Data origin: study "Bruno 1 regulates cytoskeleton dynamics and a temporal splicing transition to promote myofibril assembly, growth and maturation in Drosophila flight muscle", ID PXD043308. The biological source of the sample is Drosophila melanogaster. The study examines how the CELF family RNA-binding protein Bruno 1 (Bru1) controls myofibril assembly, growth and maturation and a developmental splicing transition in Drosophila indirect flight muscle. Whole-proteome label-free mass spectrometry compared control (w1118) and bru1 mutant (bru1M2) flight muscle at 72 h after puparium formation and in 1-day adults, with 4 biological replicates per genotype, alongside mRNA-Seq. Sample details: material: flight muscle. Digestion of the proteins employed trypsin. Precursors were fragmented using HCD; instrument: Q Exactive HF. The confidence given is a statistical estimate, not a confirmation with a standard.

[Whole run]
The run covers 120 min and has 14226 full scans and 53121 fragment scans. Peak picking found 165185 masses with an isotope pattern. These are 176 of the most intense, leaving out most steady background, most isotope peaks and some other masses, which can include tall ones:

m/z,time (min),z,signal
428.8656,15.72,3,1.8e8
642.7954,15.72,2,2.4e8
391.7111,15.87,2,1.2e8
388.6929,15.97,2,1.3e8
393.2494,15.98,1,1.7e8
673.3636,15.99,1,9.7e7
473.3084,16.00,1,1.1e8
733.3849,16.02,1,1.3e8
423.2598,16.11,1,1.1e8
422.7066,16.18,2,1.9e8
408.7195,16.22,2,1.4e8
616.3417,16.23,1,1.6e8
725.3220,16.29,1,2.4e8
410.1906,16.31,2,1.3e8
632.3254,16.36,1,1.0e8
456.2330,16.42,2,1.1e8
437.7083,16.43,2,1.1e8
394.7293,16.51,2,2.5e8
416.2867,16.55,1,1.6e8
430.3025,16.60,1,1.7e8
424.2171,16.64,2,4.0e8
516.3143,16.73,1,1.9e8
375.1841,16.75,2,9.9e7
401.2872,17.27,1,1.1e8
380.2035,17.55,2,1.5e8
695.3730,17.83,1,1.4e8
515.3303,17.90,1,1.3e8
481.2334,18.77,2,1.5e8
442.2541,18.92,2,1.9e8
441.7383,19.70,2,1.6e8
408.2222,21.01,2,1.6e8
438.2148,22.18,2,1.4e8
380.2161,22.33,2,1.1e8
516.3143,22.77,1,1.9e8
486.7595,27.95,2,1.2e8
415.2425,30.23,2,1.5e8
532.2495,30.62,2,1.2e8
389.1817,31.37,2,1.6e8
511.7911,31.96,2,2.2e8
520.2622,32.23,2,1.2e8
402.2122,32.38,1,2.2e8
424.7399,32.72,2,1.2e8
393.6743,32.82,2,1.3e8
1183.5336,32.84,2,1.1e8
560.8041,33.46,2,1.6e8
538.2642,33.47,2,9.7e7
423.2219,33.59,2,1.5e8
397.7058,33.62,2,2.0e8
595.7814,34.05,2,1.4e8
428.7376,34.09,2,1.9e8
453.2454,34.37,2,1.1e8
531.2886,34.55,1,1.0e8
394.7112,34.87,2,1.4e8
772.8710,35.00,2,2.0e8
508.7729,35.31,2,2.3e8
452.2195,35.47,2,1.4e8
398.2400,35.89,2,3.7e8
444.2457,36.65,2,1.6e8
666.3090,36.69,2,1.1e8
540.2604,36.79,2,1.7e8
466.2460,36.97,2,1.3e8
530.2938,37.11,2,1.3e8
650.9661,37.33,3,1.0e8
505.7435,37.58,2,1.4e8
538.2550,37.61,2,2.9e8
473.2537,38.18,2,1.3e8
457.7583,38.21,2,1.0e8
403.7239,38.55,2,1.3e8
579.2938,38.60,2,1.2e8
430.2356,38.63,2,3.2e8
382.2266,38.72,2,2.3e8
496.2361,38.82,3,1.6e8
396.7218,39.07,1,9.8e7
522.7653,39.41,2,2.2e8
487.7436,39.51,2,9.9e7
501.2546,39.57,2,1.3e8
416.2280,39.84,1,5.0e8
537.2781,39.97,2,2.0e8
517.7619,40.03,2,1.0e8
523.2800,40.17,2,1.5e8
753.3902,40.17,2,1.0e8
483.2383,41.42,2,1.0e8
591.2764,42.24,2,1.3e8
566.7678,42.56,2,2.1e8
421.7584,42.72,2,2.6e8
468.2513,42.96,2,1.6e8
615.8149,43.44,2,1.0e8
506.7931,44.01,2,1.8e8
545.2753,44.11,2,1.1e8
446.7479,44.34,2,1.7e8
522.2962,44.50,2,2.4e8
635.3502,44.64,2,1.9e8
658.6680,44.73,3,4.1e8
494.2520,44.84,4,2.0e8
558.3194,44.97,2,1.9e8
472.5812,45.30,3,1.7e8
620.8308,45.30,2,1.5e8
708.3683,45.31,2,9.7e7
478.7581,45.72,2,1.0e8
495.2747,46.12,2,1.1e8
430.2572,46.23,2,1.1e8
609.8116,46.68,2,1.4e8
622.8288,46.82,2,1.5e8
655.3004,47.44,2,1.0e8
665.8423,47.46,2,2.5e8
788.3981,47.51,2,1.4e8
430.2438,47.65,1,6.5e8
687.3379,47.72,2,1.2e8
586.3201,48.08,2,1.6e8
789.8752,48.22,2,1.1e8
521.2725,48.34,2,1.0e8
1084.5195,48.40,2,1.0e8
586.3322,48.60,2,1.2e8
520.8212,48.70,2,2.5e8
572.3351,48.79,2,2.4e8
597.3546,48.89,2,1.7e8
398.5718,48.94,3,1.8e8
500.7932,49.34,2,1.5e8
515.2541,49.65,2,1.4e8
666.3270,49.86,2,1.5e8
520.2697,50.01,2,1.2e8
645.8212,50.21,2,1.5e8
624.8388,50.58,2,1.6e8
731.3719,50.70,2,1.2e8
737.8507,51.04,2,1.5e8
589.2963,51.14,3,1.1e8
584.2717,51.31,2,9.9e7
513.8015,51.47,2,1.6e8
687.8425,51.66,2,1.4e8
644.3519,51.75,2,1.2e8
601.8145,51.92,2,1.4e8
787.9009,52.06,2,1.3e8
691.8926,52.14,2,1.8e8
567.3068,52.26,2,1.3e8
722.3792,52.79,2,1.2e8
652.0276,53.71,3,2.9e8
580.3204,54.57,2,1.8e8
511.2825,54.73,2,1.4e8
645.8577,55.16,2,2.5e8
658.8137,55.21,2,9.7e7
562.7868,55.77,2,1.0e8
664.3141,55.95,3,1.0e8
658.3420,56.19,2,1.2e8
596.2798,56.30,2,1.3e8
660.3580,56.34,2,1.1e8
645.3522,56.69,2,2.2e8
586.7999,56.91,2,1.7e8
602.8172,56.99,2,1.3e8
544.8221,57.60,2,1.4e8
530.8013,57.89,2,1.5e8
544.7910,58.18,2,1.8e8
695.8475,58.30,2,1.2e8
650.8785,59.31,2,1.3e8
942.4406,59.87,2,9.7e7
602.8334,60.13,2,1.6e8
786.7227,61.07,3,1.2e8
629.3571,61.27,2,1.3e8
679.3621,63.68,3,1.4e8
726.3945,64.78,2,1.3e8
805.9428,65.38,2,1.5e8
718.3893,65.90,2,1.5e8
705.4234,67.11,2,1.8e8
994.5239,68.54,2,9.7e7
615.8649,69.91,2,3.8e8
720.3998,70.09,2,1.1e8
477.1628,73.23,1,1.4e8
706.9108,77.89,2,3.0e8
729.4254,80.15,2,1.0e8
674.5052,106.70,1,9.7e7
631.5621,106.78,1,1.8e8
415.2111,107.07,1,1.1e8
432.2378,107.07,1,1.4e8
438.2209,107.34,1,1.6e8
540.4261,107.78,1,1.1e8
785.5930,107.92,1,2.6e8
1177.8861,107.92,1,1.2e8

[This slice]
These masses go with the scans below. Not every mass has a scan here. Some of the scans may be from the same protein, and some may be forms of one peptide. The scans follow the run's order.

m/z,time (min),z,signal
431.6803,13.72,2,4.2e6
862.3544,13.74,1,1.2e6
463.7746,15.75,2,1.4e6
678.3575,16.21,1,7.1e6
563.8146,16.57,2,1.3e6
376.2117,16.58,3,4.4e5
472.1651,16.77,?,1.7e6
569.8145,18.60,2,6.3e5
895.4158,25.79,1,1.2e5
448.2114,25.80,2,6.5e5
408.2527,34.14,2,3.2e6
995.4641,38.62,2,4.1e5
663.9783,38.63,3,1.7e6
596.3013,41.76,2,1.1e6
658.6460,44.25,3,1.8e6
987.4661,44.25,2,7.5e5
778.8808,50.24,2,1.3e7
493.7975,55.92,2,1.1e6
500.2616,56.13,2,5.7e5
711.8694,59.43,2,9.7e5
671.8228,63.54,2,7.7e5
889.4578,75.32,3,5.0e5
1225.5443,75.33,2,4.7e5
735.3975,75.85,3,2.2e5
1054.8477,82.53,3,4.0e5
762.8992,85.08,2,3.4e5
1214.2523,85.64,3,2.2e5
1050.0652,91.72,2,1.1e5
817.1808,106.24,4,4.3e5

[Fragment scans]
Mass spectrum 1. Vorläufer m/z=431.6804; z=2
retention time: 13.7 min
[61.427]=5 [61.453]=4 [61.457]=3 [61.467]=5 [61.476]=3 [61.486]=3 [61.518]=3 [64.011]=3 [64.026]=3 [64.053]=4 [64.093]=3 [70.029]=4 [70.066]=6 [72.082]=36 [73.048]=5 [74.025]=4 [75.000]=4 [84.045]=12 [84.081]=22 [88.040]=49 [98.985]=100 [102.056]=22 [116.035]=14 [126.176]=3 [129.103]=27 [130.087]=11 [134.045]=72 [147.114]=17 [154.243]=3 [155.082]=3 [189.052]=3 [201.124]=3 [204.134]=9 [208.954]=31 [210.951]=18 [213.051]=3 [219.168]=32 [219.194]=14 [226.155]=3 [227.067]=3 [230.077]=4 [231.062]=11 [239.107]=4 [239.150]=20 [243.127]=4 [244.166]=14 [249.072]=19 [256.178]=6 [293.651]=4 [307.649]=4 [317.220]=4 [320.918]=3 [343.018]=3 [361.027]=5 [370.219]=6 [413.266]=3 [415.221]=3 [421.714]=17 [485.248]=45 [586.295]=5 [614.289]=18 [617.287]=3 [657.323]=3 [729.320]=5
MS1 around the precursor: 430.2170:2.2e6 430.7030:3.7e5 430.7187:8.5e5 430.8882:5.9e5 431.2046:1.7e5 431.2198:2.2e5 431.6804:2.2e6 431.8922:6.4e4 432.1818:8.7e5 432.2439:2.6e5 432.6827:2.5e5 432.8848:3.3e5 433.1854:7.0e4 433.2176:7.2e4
Fragment ions:
134.045: y1 +D
249.072: y2 +D
256.178: b2 +VR
370.219: b3 +N
485.248: b4 +D
243.127: b4^2
614.289: b5 +E
307.649: b5^2
729.320: b6 +D
116.035: y1-H2O
231.062: y2-H2O
239.150: b2-NH3
586.295: a5
72.082: imm V
84.045: imm E-H2O
88.040: imm D
102.056: imm E
Best match: VRNDEDD
How sure: near certain, 98%
Source protein: NADH dehydrogenase [ubiquinone] 1 alpha subcomplex subunit 3 (NdufA3, Q9W380)

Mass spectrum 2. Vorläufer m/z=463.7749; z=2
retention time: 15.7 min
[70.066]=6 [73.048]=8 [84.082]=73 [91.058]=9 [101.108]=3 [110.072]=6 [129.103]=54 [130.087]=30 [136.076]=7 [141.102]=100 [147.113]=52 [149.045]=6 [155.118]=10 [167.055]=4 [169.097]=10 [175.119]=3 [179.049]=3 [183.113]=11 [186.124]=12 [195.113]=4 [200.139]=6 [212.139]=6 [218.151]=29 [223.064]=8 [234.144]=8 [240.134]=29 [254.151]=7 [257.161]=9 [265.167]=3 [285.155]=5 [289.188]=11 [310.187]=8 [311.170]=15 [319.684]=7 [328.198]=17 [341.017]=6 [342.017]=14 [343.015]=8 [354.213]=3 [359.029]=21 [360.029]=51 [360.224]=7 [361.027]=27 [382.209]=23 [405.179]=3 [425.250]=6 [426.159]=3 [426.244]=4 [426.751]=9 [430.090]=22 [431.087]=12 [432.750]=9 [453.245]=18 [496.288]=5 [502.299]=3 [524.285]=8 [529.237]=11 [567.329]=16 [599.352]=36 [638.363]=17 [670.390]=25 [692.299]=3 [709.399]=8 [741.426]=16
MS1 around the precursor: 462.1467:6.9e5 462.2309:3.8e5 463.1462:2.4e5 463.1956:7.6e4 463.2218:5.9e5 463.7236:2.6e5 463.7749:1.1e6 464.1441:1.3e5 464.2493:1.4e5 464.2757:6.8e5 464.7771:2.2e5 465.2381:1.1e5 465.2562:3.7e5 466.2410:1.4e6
Fragment ions:
147.113: y1 +K
218.151: y2 +A
289.188: y3 +A
360.224: y4 +A
502.299: y6 +AA
599.352: y7 +P
670.390: y8 +A
741.426: y9 +A
257.161: b2 +K[Carbamidomethyl]A
328.198: b3 +A
425.250: b4 +P
496.288: b5 +A
567.329: b6 +A
638.363: b7 +A
319.684: b7^2
709.399: b8 +A
129.103: y1-H2O
130.087: y1-NH3
200.139: y2-H2O
240.134: b2-NH3
310.187: b3-H2O
311.170: b3-NH3
382.209: b9-NH3^2
285.155: int AAAA
453.245: int PAAAAA
70.066: imm P
84.082: imm K-NH3
101.108: imm K
Best match: K[Carbamidomethyl]AAPAAAAAK
How sure: likely, 80%
Other contenders: [Carbamidomethyl]-KAAPAAAAAK (long shot, 10%)
The site of the modification is ambiguous.
Source protein: Large ribosomal subunit protein eL22 (RpL22, P50887)

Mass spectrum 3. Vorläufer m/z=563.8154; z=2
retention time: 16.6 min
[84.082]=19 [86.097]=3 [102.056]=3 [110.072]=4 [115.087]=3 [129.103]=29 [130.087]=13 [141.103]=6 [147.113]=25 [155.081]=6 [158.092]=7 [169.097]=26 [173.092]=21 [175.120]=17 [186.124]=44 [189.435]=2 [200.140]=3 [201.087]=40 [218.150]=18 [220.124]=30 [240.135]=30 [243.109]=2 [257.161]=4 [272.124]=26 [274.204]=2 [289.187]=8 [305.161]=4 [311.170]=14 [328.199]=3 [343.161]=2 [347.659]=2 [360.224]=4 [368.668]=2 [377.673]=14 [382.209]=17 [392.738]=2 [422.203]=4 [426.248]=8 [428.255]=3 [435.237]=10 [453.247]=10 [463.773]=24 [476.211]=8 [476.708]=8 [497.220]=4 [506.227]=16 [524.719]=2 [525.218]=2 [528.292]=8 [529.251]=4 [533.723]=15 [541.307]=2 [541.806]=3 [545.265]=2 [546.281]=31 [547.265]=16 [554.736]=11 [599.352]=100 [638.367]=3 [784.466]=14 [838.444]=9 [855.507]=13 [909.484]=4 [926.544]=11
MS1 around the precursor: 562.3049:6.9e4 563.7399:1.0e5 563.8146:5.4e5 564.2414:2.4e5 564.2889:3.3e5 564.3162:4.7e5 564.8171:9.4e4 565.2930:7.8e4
Fragment ions:
147.113: y1 +K
218.150: y2 +A
289.187: y3 +A
360.224: y4 +A
599.352: y7 +PAA
784.466: y8 +K[Carbamidomethyl]
392.738: y8^2
855.507: y9 +A
428.255: y9^2
926.544: y10 +A
463.773: y10^2
528.292: y11^2 +E
201.087: b2 +AE
272.124: b3 +A
343.161: b4 +A
838.444: b9
909.484: b10 +A
129.103: y1-H2O
130.087: y1-NH3
200.140: y2-H2O
173.092: a2
141.103: int PA-CO
169.097: int PA
240.135: int PAA
257.161: int AK[Carbamidomethyl]
311.170: int PAAA
328.199: int AAK[Carbamidomethyl]
382.209: int PAAAA
453.247: int PAAAAA
84.082: imm K-NH3
102.056: imm E
Best match: AEAAK[Carbamidomethyl]PAAAAAK
How sure: very likely, 90%
Source protein: Large ribosomal subunit protein eL22 (RpL22, P50887)

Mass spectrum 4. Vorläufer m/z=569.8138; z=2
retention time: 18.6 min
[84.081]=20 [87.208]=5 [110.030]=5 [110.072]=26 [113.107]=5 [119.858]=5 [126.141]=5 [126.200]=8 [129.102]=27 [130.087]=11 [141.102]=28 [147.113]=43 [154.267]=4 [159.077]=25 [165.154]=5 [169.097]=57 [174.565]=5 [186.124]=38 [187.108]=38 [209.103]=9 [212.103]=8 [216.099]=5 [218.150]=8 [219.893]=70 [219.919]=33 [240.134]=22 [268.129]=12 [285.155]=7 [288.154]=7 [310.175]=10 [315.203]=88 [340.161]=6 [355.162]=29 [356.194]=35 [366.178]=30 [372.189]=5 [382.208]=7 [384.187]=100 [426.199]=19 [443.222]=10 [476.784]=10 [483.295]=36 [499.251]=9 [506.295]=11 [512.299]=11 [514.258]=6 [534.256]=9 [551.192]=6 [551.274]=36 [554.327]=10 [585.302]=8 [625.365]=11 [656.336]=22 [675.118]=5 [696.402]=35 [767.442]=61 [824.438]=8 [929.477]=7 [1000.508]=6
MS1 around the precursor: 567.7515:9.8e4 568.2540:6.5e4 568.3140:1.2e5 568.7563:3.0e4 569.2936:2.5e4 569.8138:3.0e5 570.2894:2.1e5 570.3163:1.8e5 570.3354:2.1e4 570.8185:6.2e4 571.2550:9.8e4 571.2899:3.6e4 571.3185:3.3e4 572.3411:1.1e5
Fragment ions: no ion series assigned
Best match: no confident match

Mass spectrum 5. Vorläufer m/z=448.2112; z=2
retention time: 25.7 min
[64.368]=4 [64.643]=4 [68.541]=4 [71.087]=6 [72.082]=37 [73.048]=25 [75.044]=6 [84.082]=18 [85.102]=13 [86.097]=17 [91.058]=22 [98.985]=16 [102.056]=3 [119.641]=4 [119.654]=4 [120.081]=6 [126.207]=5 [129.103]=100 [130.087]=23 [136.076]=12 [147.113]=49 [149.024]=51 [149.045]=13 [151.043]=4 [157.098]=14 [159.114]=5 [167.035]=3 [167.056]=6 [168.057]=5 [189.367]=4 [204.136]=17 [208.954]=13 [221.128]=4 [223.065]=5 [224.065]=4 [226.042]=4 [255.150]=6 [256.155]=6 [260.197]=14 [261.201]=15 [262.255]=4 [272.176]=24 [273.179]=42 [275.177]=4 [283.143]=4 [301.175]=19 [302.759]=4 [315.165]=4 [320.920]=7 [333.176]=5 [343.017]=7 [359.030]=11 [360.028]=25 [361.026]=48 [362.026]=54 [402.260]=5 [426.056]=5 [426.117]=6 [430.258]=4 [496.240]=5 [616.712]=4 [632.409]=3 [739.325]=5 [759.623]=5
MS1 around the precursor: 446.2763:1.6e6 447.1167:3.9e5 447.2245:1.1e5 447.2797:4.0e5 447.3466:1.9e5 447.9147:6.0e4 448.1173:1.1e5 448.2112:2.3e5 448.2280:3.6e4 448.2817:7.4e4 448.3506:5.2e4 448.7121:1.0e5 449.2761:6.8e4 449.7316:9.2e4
Fragment ions:
147.113: y1 +K
204.136: y2 +G
333.176: y3 +E
496.240: y4 +Y
739.325: y6 +EN
157.098: b2 +GV
130.087: y1-NH3
315.165: y3-H2O
129.103: a2
72.082: imm V
84.082: imm K-NH3
102.056: imm E
136.076: imm Y
Best match: GVENYEGK
How sure: near certain, 99%
Source protein: Spermine synthase, isoform C (Sms, X2JB05)

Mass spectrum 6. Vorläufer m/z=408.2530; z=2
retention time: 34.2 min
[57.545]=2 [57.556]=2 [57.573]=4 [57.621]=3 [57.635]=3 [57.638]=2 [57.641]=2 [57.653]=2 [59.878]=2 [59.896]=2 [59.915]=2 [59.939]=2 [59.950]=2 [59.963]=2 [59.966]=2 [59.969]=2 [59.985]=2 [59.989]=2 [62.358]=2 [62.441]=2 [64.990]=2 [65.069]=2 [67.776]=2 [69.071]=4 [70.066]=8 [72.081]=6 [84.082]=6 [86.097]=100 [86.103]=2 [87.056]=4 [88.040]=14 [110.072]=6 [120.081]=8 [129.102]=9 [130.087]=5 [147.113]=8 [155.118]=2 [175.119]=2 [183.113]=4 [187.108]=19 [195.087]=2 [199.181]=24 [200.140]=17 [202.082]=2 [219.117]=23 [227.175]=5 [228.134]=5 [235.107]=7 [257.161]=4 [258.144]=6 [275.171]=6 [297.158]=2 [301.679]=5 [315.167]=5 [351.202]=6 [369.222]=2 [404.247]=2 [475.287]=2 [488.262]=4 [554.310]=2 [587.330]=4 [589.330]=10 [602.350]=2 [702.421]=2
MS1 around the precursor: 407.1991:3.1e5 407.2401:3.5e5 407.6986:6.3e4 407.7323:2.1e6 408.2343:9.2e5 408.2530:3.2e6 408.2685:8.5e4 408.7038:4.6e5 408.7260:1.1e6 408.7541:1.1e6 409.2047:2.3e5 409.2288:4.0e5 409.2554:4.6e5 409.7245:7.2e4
Fragment ions:
147.113: y1 +K
275.171: y2 +Q
475.287: y4 +SI
589.330: y5 +N
702.421: y6 +L
227.175: b2 +IL
129.102: y1-H2O
130.087: y1-NH3
257.161: y2-H2O
258.144: y2-NH3
199.181: a2
200.140: int LN-CO
202.082: int NS
228.134: int LN
297.158: int LNS-H2O
315.167: int LNS
84.082: imm K-NH3
86.097: imm L/I
87.056: imm N
Best match: ILNSIQK
How sure: likely, 80%

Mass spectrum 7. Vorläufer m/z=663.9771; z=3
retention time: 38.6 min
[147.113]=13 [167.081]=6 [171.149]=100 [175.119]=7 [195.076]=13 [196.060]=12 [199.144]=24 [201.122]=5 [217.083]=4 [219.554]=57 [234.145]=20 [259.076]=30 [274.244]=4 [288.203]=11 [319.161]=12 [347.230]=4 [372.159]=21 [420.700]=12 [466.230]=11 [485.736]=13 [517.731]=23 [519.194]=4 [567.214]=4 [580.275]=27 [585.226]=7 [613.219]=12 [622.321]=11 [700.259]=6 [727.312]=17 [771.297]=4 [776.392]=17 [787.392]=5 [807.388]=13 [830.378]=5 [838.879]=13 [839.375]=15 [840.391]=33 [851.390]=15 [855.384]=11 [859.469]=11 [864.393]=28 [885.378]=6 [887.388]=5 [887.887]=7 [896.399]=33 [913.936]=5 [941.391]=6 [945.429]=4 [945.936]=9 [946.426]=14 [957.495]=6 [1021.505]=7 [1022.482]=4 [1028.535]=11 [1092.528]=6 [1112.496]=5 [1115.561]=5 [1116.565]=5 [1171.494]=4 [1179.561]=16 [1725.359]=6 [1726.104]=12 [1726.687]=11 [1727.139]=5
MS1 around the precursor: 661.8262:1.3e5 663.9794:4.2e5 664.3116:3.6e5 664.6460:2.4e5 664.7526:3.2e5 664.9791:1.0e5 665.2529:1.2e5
Fragment ions:
147.113: y1 +K
234.145: y2 +S
347.230: y3 +L
622.321: y5 +M[Oxidation]Q
851.390: y7 +ND
1021.505: y9 +GI
1092.528: y10 +A
1179.561: y11 +S
838.879: y16^2
896.399: y17^2 +D
945.936: y18^2 +V
199.144: b2 +VV
787.392: y7-CH4SO
957.495: y9-CH4SO
1028.535: y10-CH4SO
1115.561: y11-CH4SO
830.378: y16-NH3^2
864.393: y17-CH4SO^2
887.388: y17-H2O^2
887.887: y17-NH3^2
171.149: a2
839.375: y16^2 isotope
1116.565: y11-CH4SO isotope
Best match: VVDSGTDHSAGINDM[Oxidation]QLSK
How sure: near certain, 99%
Source protein: Eukaryotic translation initiation factor 3 subunit I (eIF3i, O02195)

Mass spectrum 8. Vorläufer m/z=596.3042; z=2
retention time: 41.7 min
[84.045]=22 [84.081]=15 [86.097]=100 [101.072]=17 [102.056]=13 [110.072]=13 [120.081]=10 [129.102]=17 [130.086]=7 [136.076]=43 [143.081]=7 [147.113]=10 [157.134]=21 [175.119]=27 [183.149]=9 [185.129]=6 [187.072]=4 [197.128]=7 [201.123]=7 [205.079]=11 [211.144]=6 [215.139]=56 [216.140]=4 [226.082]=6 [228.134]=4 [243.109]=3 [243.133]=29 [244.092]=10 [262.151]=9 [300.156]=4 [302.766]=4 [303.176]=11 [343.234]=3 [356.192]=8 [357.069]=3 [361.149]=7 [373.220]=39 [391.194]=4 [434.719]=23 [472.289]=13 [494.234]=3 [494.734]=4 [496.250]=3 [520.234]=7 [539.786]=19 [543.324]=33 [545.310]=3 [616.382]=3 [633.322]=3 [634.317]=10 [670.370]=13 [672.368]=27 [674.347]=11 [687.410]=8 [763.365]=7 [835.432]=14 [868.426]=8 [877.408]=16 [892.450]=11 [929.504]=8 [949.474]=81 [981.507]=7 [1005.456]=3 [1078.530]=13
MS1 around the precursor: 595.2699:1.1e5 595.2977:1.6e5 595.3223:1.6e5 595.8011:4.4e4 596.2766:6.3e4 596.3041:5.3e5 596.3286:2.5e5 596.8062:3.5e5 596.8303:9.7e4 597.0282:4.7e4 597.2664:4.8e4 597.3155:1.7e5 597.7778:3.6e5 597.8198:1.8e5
Fragment ions:
175.119: y1 +R
373.220: y3 +PT
472.289: y4 +V
543.324: y5 +A
672.368: y6 +E
835.432: y7 +Y
892.450: y8 +G
949.474: y9 +G
243.133: b2 +LE
300.156: b3 +G
356.192: y3-NH3
215.139: a2
187.072: int EG
197.128: int VP
226.082: int EGG-H2O
244.092: int EGG
84.045: imm E-H2O
86.097: imm L/I
102.056: imm E
136.076: imm Y
Best match: LEGGYEAVPTR
How sure: near certain, 99%
Source protein: Procollagen-lysine,2-oxoglutarate 5-dioxygenase (Plod, Q9VTH0)

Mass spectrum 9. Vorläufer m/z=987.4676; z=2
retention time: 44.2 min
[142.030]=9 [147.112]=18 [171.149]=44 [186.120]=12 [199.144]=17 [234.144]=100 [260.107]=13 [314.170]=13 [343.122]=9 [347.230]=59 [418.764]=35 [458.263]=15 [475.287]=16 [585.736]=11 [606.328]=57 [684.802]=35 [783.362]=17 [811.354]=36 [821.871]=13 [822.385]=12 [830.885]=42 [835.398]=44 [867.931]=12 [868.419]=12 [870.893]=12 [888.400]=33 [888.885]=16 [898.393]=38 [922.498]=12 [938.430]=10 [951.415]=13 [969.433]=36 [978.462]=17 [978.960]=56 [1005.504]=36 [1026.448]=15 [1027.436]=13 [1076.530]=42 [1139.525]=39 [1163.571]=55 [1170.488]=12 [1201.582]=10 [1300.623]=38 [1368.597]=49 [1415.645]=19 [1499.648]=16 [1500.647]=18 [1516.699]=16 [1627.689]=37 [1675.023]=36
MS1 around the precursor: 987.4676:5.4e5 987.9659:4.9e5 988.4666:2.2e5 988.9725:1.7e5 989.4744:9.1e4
Compared with scan 7, the neutral mass is about 15.99 Da lighter. Shared peaks include that scan's b2, y1, y2 and y3. Shifted by that mass: that scan's y5 to 606.328, y7 to 835.398, y9 to 1005.504, y10 to 1076.530, y11 to 1163.571.
Fragment ions:
147.112: y1 +K
234.144: y2 +S
347.230: y3 +L
475.287: y4 +Q
606.328: y5 +M
835.398: y7 +ND
1005.504: y9 +GI
1076.530: y10 +A
1163.571: y11 +S
1300.623: y12 +H
1415.645: y13 +D
1516.699: y14 +T
830.885: y16^2 +SG
888.400: y17^2 +D
199.144: b2 +VV
314.170: b3 +D
811.354: b8
898.393: b9 +S
969.433: b10 +A
1026.448: b11 +G
1139.525: b12 +I
1368.597: b14 +ND
684.802: b14^2
1499.648: b15 +M
1627.689: b16 +Q
870.893: b17^2 +L
458.263: y4-NH3
821.871: y16-H2O^2
951.415: b10-H2O
171.149: a2
783.362: a8
978.462: p-H2O^2
978.960: p-NH3^2
260.107: int MQ
1500.647: b15 isotope
Best match: VVDSGTDHSAGINDMQLSK
How sure: near certain, 99%
Source protein: Eukaryotic translation initiation factor 3 subunit I (eIF3i, O02195)

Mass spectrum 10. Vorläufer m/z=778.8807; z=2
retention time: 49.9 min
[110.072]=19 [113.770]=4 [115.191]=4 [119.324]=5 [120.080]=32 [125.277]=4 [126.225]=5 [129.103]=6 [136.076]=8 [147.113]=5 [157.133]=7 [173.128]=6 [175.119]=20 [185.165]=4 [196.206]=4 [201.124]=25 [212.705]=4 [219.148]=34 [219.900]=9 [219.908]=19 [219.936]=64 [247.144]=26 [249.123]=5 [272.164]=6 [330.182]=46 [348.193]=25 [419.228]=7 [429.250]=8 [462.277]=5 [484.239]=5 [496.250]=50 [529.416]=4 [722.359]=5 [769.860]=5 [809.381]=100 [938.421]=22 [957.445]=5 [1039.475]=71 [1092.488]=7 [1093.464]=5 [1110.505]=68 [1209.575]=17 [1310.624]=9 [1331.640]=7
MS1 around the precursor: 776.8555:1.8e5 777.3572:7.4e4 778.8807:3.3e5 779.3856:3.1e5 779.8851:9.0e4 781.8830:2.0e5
Fragment ions:
175.119: y1 +R
496.250: y4 +GYT
809.381: y7 +PTD
938.421: y8 +E
1039.475: y9 +T
1110.505: y10 +A
1209.575: y11 +V
1310.624: y12 +T
247.144: b2 +VF
348.193: b3 +T
1092.488: y10-H2O
330.182: b3-H2O
429.250: b4-H2O
219.148: a2
173.128: int TV-CO
201.124: int TV
249.123: int FT
419.228: int FTVA
120.080: imm F
136.076: imm Y
Best match: VFTVATEPTDGYTR
How sure: near certain, 99%
Source protein: Procollagen-lysine,2-oxoglutarate 5-dioxygenase (Plod, Q9VTH0)

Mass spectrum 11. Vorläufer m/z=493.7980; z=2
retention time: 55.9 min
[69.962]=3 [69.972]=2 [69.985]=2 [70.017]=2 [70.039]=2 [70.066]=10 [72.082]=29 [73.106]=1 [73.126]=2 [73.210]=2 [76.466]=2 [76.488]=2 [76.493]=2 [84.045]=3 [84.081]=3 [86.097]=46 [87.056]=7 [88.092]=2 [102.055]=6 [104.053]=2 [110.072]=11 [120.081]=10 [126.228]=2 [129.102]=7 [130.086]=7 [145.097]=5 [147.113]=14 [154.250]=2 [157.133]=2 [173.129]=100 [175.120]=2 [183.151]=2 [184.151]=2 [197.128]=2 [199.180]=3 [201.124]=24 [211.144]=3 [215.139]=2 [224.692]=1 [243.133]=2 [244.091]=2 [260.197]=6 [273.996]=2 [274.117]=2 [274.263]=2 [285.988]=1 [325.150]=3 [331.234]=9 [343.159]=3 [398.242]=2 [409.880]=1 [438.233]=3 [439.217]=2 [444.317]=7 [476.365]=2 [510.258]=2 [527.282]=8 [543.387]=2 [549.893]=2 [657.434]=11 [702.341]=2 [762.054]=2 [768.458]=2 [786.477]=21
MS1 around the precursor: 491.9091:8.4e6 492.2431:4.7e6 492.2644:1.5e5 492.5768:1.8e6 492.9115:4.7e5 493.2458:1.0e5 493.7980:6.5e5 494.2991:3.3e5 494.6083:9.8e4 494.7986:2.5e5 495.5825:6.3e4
Fragment ions:
147.113: y1 +K
260.197: y2 +I
331.234: y3 +A
444.317: y4 +L
543.387: y5 +V
657.434: y6 +N
786.477: y7 +E
201.124: b2 +SL
129.102: y1-H2O
130.086: y1-NH3
768.458: y7-H2O
173.129: a2
215.139: int LE-CO
243.133: int LE
244.091: int EN
325.150: int ENV-H2O
343.159: int ENV
398.242: int NVLA
72.082: imm V
84.045: imm E-H2O
84.081: imm K-NH3
86.097: imm L/I
87.056: imm N
102.055: imm E
Best match: SLENVLAIK
How sure: near certain, 99%
Source protein: Spermine synthase, isoform C (Sms, X2JB05)

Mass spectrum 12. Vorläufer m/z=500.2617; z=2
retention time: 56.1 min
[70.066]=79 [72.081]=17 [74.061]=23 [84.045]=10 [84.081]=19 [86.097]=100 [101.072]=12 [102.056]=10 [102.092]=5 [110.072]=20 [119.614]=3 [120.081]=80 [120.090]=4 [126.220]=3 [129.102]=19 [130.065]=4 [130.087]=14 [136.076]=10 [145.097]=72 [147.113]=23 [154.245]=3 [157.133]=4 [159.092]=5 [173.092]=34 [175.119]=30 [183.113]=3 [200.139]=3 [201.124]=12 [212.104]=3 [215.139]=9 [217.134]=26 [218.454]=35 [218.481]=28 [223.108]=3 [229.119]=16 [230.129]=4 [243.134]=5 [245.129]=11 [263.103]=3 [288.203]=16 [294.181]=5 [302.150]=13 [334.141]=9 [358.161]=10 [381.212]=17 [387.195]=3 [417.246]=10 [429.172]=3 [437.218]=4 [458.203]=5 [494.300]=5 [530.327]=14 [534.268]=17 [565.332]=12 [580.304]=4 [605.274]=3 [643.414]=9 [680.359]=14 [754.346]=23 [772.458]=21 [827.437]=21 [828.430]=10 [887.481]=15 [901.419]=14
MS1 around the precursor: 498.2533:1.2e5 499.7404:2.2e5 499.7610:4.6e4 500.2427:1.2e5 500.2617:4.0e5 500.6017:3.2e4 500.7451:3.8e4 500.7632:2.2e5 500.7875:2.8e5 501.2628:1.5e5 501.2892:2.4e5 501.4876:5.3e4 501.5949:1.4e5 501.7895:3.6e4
Fragment ions:
147.113: y1 +K
294.181: y2 +F
381.212: y3 +S
494.300: y4 +I
565.332: y5 +A
680.359: y6 +D
827.437: y7 +F
173.092: b2 +TA
129.102: y1-H2O
130.087: y1-NH3
302.150: b3-H2O
74.061: a1
145.097: a2
183.113: int IS-H2O
201.124: int IS
263.103: int FD
334.141: int AFD
84.081: imm K-NH3
86.097: imm L/I
120.081: imm F
Best match: TAFDAISFK
How sure: near certain, 99%
Source protein: Procollagen-lysine,2-oxoglutarate 5-dioxygenase (Plod, Q9VTH0)
Probably mixed in: IDEILELR, 2+, precursor 500.79. Ions: y1 175.119, b2 229.119, y2 288.203, b3 358.161, y3 417.246, y4 530.327, y5 643.414, y6 772.458, y7 887.481

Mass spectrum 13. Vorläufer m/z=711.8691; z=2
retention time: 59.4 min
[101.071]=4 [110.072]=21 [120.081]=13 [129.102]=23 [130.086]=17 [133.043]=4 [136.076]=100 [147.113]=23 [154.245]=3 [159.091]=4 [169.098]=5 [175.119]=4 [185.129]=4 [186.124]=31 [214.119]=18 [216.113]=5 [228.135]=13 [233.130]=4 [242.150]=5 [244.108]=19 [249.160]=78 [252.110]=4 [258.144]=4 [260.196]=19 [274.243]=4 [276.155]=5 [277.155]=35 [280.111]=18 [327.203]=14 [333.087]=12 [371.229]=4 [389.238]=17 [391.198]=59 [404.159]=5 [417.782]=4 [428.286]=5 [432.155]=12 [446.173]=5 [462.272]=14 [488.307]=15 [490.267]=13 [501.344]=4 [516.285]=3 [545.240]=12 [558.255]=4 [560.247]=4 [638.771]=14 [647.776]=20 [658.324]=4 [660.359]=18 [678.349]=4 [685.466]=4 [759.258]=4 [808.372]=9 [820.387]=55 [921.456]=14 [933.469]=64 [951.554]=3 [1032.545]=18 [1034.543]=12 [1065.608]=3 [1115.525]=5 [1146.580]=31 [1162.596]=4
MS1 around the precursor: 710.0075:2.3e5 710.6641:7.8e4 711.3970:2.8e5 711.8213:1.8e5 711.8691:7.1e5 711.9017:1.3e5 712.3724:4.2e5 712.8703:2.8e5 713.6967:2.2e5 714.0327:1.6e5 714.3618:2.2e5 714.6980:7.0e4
Fragment ions:
147.113: y1 +K
276.155: y2 +E
389.238: y3 +L
488.307: y4 +V
660.359: y6 +GD
933.469: y8 +IC[Carbamidomethyl]
1032.545: y9 +V
1146.580: y10 +N
277.155: b2 +YL
391.198: b3 +N
490.267: b4 +V
129.102: y1-H2O
130.086: y1-NH3
258.144: y2-H2O
371.229: y3-H2O
249.160: a2
462.272: a4
186.124: int NV-CO
214.119: int NV
228.135: int LN
327.203: int LNV
333.087: int C[Carbamidomethyl]GD
432.155: int C[Carbamidomethyl]GDV
446.173: int IC[Carbamidomethyl]GD
133.043: imm C(cam)
136.076: imm Y
Best match: YLNVIC[Carbamidomethyl]GDVLEK
How sure: near certain, 99%
Source protein: Spermine synthase, isoform C (Sms, X2JB05)

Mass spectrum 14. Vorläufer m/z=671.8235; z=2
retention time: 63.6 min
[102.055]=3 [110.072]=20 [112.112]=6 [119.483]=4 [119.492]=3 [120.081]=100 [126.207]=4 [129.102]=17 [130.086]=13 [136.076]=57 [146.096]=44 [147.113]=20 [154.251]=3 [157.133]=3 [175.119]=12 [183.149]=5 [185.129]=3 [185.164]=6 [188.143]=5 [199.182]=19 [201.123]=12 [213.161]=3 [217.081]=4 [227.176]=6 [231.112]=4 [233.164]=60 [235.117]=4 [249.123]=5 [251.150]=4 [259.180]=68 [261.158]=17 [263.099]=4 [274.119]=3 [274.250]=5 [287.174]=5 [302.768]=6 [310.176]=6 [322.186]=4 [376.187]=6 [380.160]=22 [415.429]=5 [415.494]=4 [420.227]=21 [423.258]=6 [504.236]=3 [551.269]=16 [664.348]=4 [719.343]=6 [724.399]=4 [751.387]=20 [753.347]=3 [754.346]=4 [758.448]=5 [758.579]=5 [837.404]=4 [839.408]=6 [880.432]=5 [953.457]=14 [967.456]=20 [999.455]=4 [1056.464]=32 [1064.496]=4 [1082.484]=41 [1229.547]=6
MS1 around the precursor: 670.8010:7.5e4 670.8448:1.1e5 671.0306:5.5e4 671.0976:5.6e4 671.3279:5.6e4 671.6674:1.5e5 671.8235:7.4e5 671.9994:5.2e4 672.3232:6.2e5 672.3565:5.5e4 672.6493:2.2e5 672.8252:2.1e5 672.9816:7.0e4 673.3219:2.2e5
Fragment ions:
147.113: y1 +K
420.227: y3 +C[Carbamidomethyl]L
551.269: y4 +M
664.348: y5 +L
751.387: y6 +S
880.432: y7 +E
967.456: y8 +S
1082.484: y9 +D
1229.547: y10 +F
261.158: b2 +LF
376.187: b3 +D
129.102: y1-H2O
130.086: y1-NH3
233.164: a2
201.123: int SL
217.081: int SE
274.119: int C[Carbamidomethyl]L
102.055: imm E
120.081: imm F
Best match: LFDSESLMC[Carbamidomethyl]LK
How sure: near certain, 99%
Source protein: Eukaryotic translation initiation factor 3 subunit I (eIF3i, O02195)

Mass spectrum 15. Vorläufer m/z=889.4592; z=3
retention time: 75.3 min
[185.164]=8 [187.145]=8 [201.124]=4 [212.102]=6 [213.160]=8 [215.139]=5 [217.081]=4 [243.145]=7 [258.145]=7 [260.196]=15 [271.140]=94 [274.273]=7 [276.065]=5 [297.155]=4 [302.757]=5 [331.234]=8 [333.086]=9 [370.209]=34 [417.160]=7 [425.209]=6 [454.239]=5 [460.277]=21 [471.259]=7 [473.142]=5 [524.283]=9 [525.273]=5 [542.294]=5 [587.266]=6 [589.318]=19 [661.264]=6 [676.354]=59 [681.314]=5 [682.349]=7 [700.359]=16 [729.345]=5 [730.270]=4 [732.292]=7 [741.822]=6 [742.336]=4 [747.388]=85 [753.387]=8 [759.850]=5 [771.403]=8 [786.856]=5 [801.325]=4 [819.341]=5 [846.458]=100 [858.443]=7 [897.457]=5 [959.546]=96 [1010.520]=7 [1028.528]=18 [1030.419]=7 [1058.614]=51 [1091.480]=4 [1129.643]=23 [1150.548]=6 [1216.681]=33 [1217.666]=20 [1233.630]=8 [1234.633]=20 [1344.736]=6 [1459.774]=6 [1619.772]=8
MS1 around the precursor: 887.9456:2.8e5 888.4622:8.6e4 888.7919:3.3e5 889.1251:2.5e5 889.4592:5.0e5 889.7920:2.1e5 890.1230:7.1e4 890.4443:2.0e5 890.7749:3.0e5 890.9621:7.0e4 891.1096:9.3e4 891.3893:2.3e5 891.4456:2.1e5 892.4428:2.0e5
Fragment ions: no ion series assigned
Best match: none found

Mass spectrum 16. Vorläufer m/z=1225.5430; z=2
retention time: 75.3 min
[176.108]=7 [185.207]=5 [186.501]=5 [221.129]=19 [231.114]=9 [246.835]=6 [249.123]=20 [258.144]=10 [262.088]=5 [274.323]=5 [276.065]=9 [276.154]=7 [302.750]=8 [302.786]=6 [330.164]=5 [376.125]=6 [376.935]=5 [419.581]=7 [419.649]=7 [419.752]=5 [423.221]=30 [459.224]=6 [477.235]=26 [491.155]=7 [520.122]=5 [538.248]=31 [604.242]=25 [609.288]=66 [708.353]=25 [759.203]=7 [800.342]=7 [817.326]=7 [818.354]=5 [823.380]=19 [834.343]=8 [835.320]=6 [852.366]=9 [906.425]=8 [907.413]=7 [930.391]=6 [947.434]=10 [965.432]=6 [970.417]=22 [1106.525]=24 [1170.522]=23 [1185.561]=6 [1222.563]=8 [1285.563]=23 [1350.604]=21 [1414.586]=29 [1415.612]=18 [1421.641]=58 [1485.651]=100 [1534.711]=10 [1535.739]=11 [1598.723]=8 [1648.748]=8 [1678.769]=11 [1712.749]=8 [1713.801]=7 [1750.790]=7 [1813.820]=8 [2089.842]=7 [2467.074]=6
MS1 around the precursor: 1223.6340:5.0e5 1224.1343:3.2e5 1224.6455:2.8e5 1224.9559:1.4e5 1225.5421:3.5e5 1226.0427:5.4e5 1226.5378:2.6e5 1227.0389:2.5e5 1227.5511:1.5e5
Fragment ions:
276.154: y2 +EK
423.221: y3 +F
538.248: y4 +D
609.288: y5 +A
708.353: y6 +V
823.380: y7 +D
970.417: y8 +M[Oxidation]
1170.522: y10 +SI
1285.563: y11 +D
1414.586: y12 +E
1485.651: y13 +A
1598.723: y14 +I
1712.749: y15 +N
1813.820: y16 +T
907.413: y16^2
249.123: b2 +FT
477.235: b4 +ID
852.366: b7 +C[Carbamidomethyl]TN
965.432: b8 +I
258.144: y2-H2O
1350.604: y12-CH4SO
1421.641: y13-CH4SO
231.114: b2-H2O
459.224: b4-H2O
834.343: b7-H2O
835.320: b7-NH3
947.434: b8-H2O
221.129: a2
276.065: int DC[Carbamidomethyl]
330.164: int TID
376.125: int C[Carbamidomethyl]TN
491.155: int DC[Carbamidomethyl]TN
Best match: FTIDC[Carbamidomethyl]TNIAEDSIM[Oxidation]DVADFEK
How sure: near certain, 99%
Source protein: Large ribosomal subunit protein eL22 (RpL22, P50887)

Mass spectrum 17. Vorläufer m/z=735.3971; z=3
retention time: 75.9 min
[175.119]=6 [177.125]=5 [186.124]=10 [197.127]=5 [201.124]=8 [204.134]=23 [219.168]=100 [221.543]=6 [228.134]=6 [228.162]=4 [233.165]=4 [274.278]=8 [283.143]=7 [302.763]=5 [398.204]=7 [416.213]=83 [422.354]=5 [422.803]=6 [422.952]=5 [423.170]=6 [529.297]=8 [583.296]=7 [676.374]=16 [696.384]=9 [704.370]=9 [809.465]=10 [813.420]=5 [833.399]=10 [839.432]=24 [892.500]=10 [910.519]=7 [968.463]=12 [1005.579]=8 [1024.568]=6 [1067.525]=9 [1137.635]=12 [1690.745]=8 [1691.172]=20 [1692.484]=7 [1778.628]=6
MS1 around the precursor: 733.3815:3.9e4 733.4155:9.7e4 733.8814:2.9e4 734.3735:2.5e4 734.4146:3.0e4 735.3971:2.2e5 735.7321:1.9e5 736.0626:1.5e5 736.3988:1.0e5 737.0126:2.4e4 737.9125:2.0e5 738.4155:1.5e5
Fragment ions:
204.134: y2 +GK
416.213: y4 +PD
529.297: y5 +L
676.374: y6 +F
839.432: y7 +Y
968.463: y8 +E
1067.525: y9 +V
583.296: b5
696.384: b6 +L
809.465: b7 +L
910.519: b8 +T
1137.635: b10 +LN
186.124: y2-H2O
398.204: y4-H2O
283.143: b5-H2O^2
892.500: b8-H2O
1005.579: b9-H2O
233.165: a2
228.134: int LN
Best match: IFQHGLLTLNVEYFLPDGK
How sure: near certain, 99%
Source protein: Spermine synthase, isoform C (Sms, X2JB05)

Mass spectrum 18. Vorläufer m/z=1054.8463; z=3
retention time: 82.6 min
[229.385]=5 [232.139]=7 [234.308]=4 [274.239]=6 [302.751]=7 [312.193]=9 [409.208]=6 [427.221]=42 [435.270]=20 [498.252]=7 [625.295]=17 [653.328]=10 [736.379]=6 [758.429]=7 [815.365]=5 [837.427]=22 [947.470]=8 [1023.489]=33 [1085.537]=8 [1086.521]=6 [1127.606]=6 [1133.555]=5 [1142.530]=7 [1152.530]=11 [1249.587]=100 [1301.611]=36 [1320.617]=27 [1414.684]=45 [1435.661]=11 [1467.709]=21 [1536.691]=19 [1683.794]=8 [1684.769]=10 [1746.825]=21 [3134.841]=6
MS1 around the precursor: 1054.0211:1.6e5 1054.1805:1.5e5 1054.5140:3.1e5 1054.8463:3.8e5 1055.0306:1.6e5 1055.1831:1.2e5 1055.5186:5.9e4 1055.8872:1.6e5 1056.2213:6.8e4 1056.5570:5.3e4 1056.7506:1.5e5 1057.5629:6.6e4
Fragment ions:
435.270: y3 +FIR
736.379: y5 +WD
837.427: y6 +T
1023.489: y8 +GE
1152.530: y9 +E
1249.587: y10 +P
625.295: y10^2
1320.617: y11 +A
1435.661: y12 +D
1536.691: y13 +T
1746.825: y15 +PI
653.328: b5
1085.537: b9
1301.611: b11 +TD
1414.684: b12 +I
1086.521: y19-NH3^2
947.470: b17-H2O^2
312.193: int PIT
427.221: int TDIP
498.252: int PITDA
Best match: KFDYVFGDLTDIPITDAPEGETWDFIR isolated at M+2
How sure: near certain, 99%
Source protein: Spermine synthase, isoform C (Sms, X2JB05)

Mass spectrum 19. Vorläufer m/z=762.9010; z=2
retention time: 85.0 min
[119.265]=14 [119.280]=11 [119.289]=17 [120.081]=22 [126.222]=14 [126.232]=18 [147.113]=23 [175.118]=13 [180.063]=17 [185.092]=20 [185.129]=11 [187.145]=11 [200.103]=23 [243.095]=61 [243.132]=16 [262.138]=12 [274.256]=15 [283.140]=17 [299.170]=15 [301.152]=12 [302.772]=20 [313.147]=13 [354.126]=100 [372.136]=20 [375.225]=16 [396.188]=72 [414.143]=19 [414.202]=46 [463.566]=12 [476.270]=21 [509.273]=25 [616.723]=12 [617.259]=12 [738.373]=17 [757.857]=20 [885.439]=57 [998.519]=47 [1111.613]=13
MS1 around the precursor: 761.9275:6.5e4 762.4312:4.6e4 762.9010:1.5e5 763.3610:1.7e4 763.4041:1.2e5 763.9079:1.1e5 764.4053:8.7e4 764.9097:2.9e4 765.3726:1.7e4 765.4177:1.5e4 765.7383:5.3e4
Fragment ions:
147.113: y1 +K
262.138: y2 +D
375.225: y3 +L
476.270: y4 +T
738.373: y6 +DF
885.439: y7 +F
998.519: y8 +L
1111.613: y9 +I
185.092: b2 +[Acetyl]-AA
313.147: b3 +Q
414.202: b4 +T
396.188: b4-H2O
509.273: b5-H2O
200.103: int AQ
283.140: int AQT-H2O
301.152: int AQT
120.081: imm F
Best match: [Acetyl]-AAQTILFDFTLDK
How sure: near certain, 99%
Source protein: Spermine synthase, isoform C (Sms, X2JB05)

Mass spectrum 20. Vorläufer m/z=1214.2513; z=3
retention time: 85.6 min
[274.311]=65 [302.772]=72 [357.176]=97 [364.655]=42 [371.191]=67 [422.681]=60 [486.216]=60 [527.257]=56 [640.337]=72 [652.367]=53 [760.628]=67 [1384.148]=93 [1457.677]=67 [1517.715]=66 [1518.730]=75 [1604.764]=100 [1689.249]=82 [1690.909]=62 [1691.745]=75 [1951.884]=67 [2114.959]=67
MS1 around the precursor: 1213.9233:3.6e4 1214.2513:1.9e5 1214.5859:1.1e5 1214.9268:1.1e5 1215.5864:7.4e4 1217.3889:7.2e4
Fragment ions:
527.257: y4
640.337: y5 +L
1517.715: y13
1604.764: y14 +S
1951.884: y17 +SME
2114.959: y18 +Y
1384.148: y24^2
1457.677: y25^2 +F
357.176: b3 +NEL
486.216: b4 +E
371.191: int LEQ
1518.730: y13 isotope
Best match: NELEQLFPQ[Deamidated]LELAYSMESPENGYFAVLHENK
How sure: toss-up, 60%
Other contenders: NELEQLFPQLELAYSMESPENGYFAVLHENK isolated at M+1 (long shot, 20%); NELEQLFPQLELAYSMESPEN[Deamidated]GYFAVLHENK (long shot, 5%)
The 1 Da shift has two readings: isotope or deamidation.
Source protein: Spermine synthase, isoform C (Sms, X2JB05)

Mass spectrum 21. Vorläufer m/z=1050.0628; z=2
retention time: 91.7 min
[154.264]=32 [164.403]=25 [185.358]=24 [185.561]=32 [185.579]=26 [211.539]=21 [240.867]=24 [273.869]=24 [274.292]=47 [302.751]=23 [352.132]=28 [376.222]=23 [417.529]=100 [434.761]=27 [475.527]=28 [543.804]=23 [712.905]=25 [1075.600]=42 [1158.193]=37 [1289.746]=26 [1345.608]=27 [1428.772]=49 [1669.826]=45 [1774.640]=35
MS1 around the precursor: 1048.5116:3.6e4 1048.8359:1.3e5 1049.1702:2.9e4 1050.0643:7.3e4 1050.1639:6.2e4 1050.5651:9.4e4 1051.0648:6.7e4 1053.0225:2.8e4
Fragment ions:
1075.600: y9
1289.746: y11 +TL
352.132: b3 +YMG
Best match: YMGITMLTLTPDILFELK
How sure: toss-up, 60%
Source protein: Serine protease HTRA2, mitochondrial (HtrA2, Q9VFJ3), if the peptide is right

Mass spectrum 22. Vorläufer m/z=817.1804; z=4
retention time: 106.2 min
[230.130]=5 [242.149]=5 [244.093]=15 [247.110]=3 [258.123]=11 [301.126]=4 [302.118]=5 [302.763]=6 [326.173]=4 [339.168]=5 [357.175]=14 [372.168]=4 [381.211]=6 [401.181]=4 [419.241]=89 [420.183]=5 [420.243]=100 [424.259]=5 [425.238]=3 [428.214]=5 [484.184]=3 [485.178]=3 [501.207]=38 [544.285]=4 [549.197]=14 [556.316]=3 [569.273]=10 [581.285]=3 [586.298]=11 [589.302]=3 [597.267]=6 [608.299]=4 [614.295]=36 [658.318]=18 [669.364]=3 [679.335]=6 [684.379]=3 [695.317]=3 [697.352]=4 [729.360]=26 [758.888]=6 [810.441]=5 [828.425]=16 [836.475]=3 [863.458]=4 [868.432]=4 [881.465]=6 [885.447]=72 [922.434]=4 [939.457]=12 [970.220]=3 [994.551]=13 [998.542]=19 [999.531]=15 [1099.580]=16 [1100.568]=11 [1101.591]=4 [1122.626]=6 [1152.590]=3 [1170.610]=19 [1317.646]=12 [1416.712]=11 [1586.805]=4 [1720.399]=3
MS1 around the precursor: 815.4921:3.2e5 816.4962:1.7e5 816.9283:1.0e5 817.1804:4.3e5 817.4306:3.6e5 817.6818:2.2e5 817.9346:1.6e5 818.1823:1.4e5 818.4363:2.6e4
Fragment ions:
381.211: y3 +YAK
544.285: y4 +Y
658.318: y5 +N
729.360: y6 +A
828.425: y7 +V
885.447: y8 +G
998.542: y9 +I
1099.580: y10 +T
1170.610: y11 +A
1317.646: y12 +M[Oxidation]
1416.712: y13 +V
1586.805: y15 +GI
258.123: b2 +AW
372.168: b3 +N
501.207: b4 +E
614.295: b5 +I
939.457: b8 +PDI
1152.590: b11 +VGG
868.432: y8-NH3
484.184: b4-NH3
597.267: b5-NH3
922.434: b8-NH3
230.130: a2
586.298: a5
242.149: int LAG
244.093: int NE
247.110: int VM[Oxidation]
326.173: int IPD
339.168: int NEI-H2O
357.175: int NEI
425.238: int PDIV
Best match: AWNEIPDIVGGSALALAGIVM[Oxidation]ATIGVANYYAK isolated at M+1
How sure: near certain, 99%
Source protein: NADH dehydrogenase [ubiquinone] 1 alpha subcomplex subunit 3 (NdufA3, Q9W380)

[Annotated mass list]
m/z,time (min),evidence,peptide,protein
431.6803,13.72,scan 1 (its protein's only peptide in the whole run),VRNDEDD,NdufA3 (rests on one peptide)
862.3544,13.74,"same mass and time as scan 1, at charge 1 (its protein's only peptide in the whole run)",VRNDEDD,NdufA3 (rests on one peptide)
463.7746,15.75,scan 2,K[Carbamidomethyl]AAPAAAAAK (site uncertain),RpL22
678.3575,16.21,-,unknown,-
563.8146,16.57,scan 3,AEAAK[Carbamidomethyl]PAAAAAK,RpL22
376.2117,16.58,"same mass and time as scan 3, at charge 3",AEAAK[Carbamidomethyl]PAAAAAK,RpL22
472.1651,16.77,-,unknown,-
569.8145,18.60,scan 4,unknown,-
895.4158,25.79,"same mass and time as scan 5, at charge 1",GVENYEGK,Sms
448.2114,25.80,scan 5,GVENYEGK,Sms
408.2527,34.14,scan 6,ILNSIQK (uncertain),-
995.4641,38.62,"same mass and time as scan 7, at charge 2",VVDSGTDHSAGINDM[Oxidation]QLSK,eIF3i
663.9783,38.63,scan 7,VVDSGTDHSAGINDM[Oxidation]QLSK,eIF3i
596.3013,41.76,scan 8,LEGGYEAVPTR,Plod
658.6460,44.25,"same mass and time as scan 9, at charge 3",VVDSGTDHSAGINDMQLSK,eIF3i
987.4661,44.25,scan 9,VVDSGTDHSAGINDMQLSK,eIF3i
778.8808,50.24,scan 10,VFTVATEPTDGYTR,Plod
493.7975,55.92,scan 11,SLENVLAIK,Sms
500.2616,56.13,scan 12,TAFDAISFK,Plod
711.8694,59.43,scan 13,YLNVIC[Carbamidomethyl]GDVLEK,Sms
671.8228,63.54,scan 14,LFDSESLMC[Carbamidomethyl]LK,eIF3i
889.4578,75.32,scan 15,unknown,-
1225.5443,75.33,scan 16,FTIDC[Carbamidomethyl]TNIAEDSIM[Oxidation]DVADFEK,RpL22
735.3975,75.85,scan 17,IFQHGLLTLNVEYFLPDGK,Sms
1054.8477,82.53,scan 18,KFDYVFGDLTDIPITDAPEGETWDFIR isolated at M+2,Sms
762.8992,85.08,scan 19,[Acetyl]-AAQTILFDFTLDK,Sms
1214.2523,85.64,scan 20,NELEQLFPQ[Deamidated]LELAYSMESPENGYFAVLHENK (uncertain),Sms
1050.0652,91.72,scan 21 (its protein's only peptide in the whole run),YMGITMLTLTPDILFELK (uncertain),"HtrA2, if the peptide is right (rests on one peptide)"
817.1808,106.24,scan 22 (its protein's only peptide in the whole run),AWNEIPDIVGGSALALAGIVM[Oxidation]ATIGVANYYAK isolated at M+1,NdufA3 (rests on one peptide)

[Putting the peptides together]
- Scans 1 and 22: 2 peptides of NADH dehydrogenase [ubiquinone] 1 alpha subcomplex subunit 3 (NdufA3, Q9W380). These scans cover residues 16-47 and 71-77 of its 77 residues.
- Scans 2, 3 and 16: 3 peptides of Large ribosomal subunit protein eL22 (RpL22, P50887). These scans cover residues 23-32, 40-51 and 193-213 of its 299 residues.
- Scans 5, 11, 13, 17, 18, 19 and 20: 7 peptides of Spermine synthase, isoform C (Sms, X2JB05). These scans cover residues 2-14, 32-62, 70-88, 99-107, 189-196, 236-247 and 273-299 of its 457 residues.
- Scans 7, 9 and 14: 2 peptides of Eukaryotic translation initiation factor 3 subunit I (eIF3i, O02195). These scans cover residues 182-200 and 216-226 of its 326 residues.
- Scans 8, 10 and 12: 3 peptides of Procollagen-lysine,2-oxoglutarate 5-dioxygenase (Plod, Q9VTH0). These scans cover residues 31-44, 457-465 and 582-592 of its 721 residues.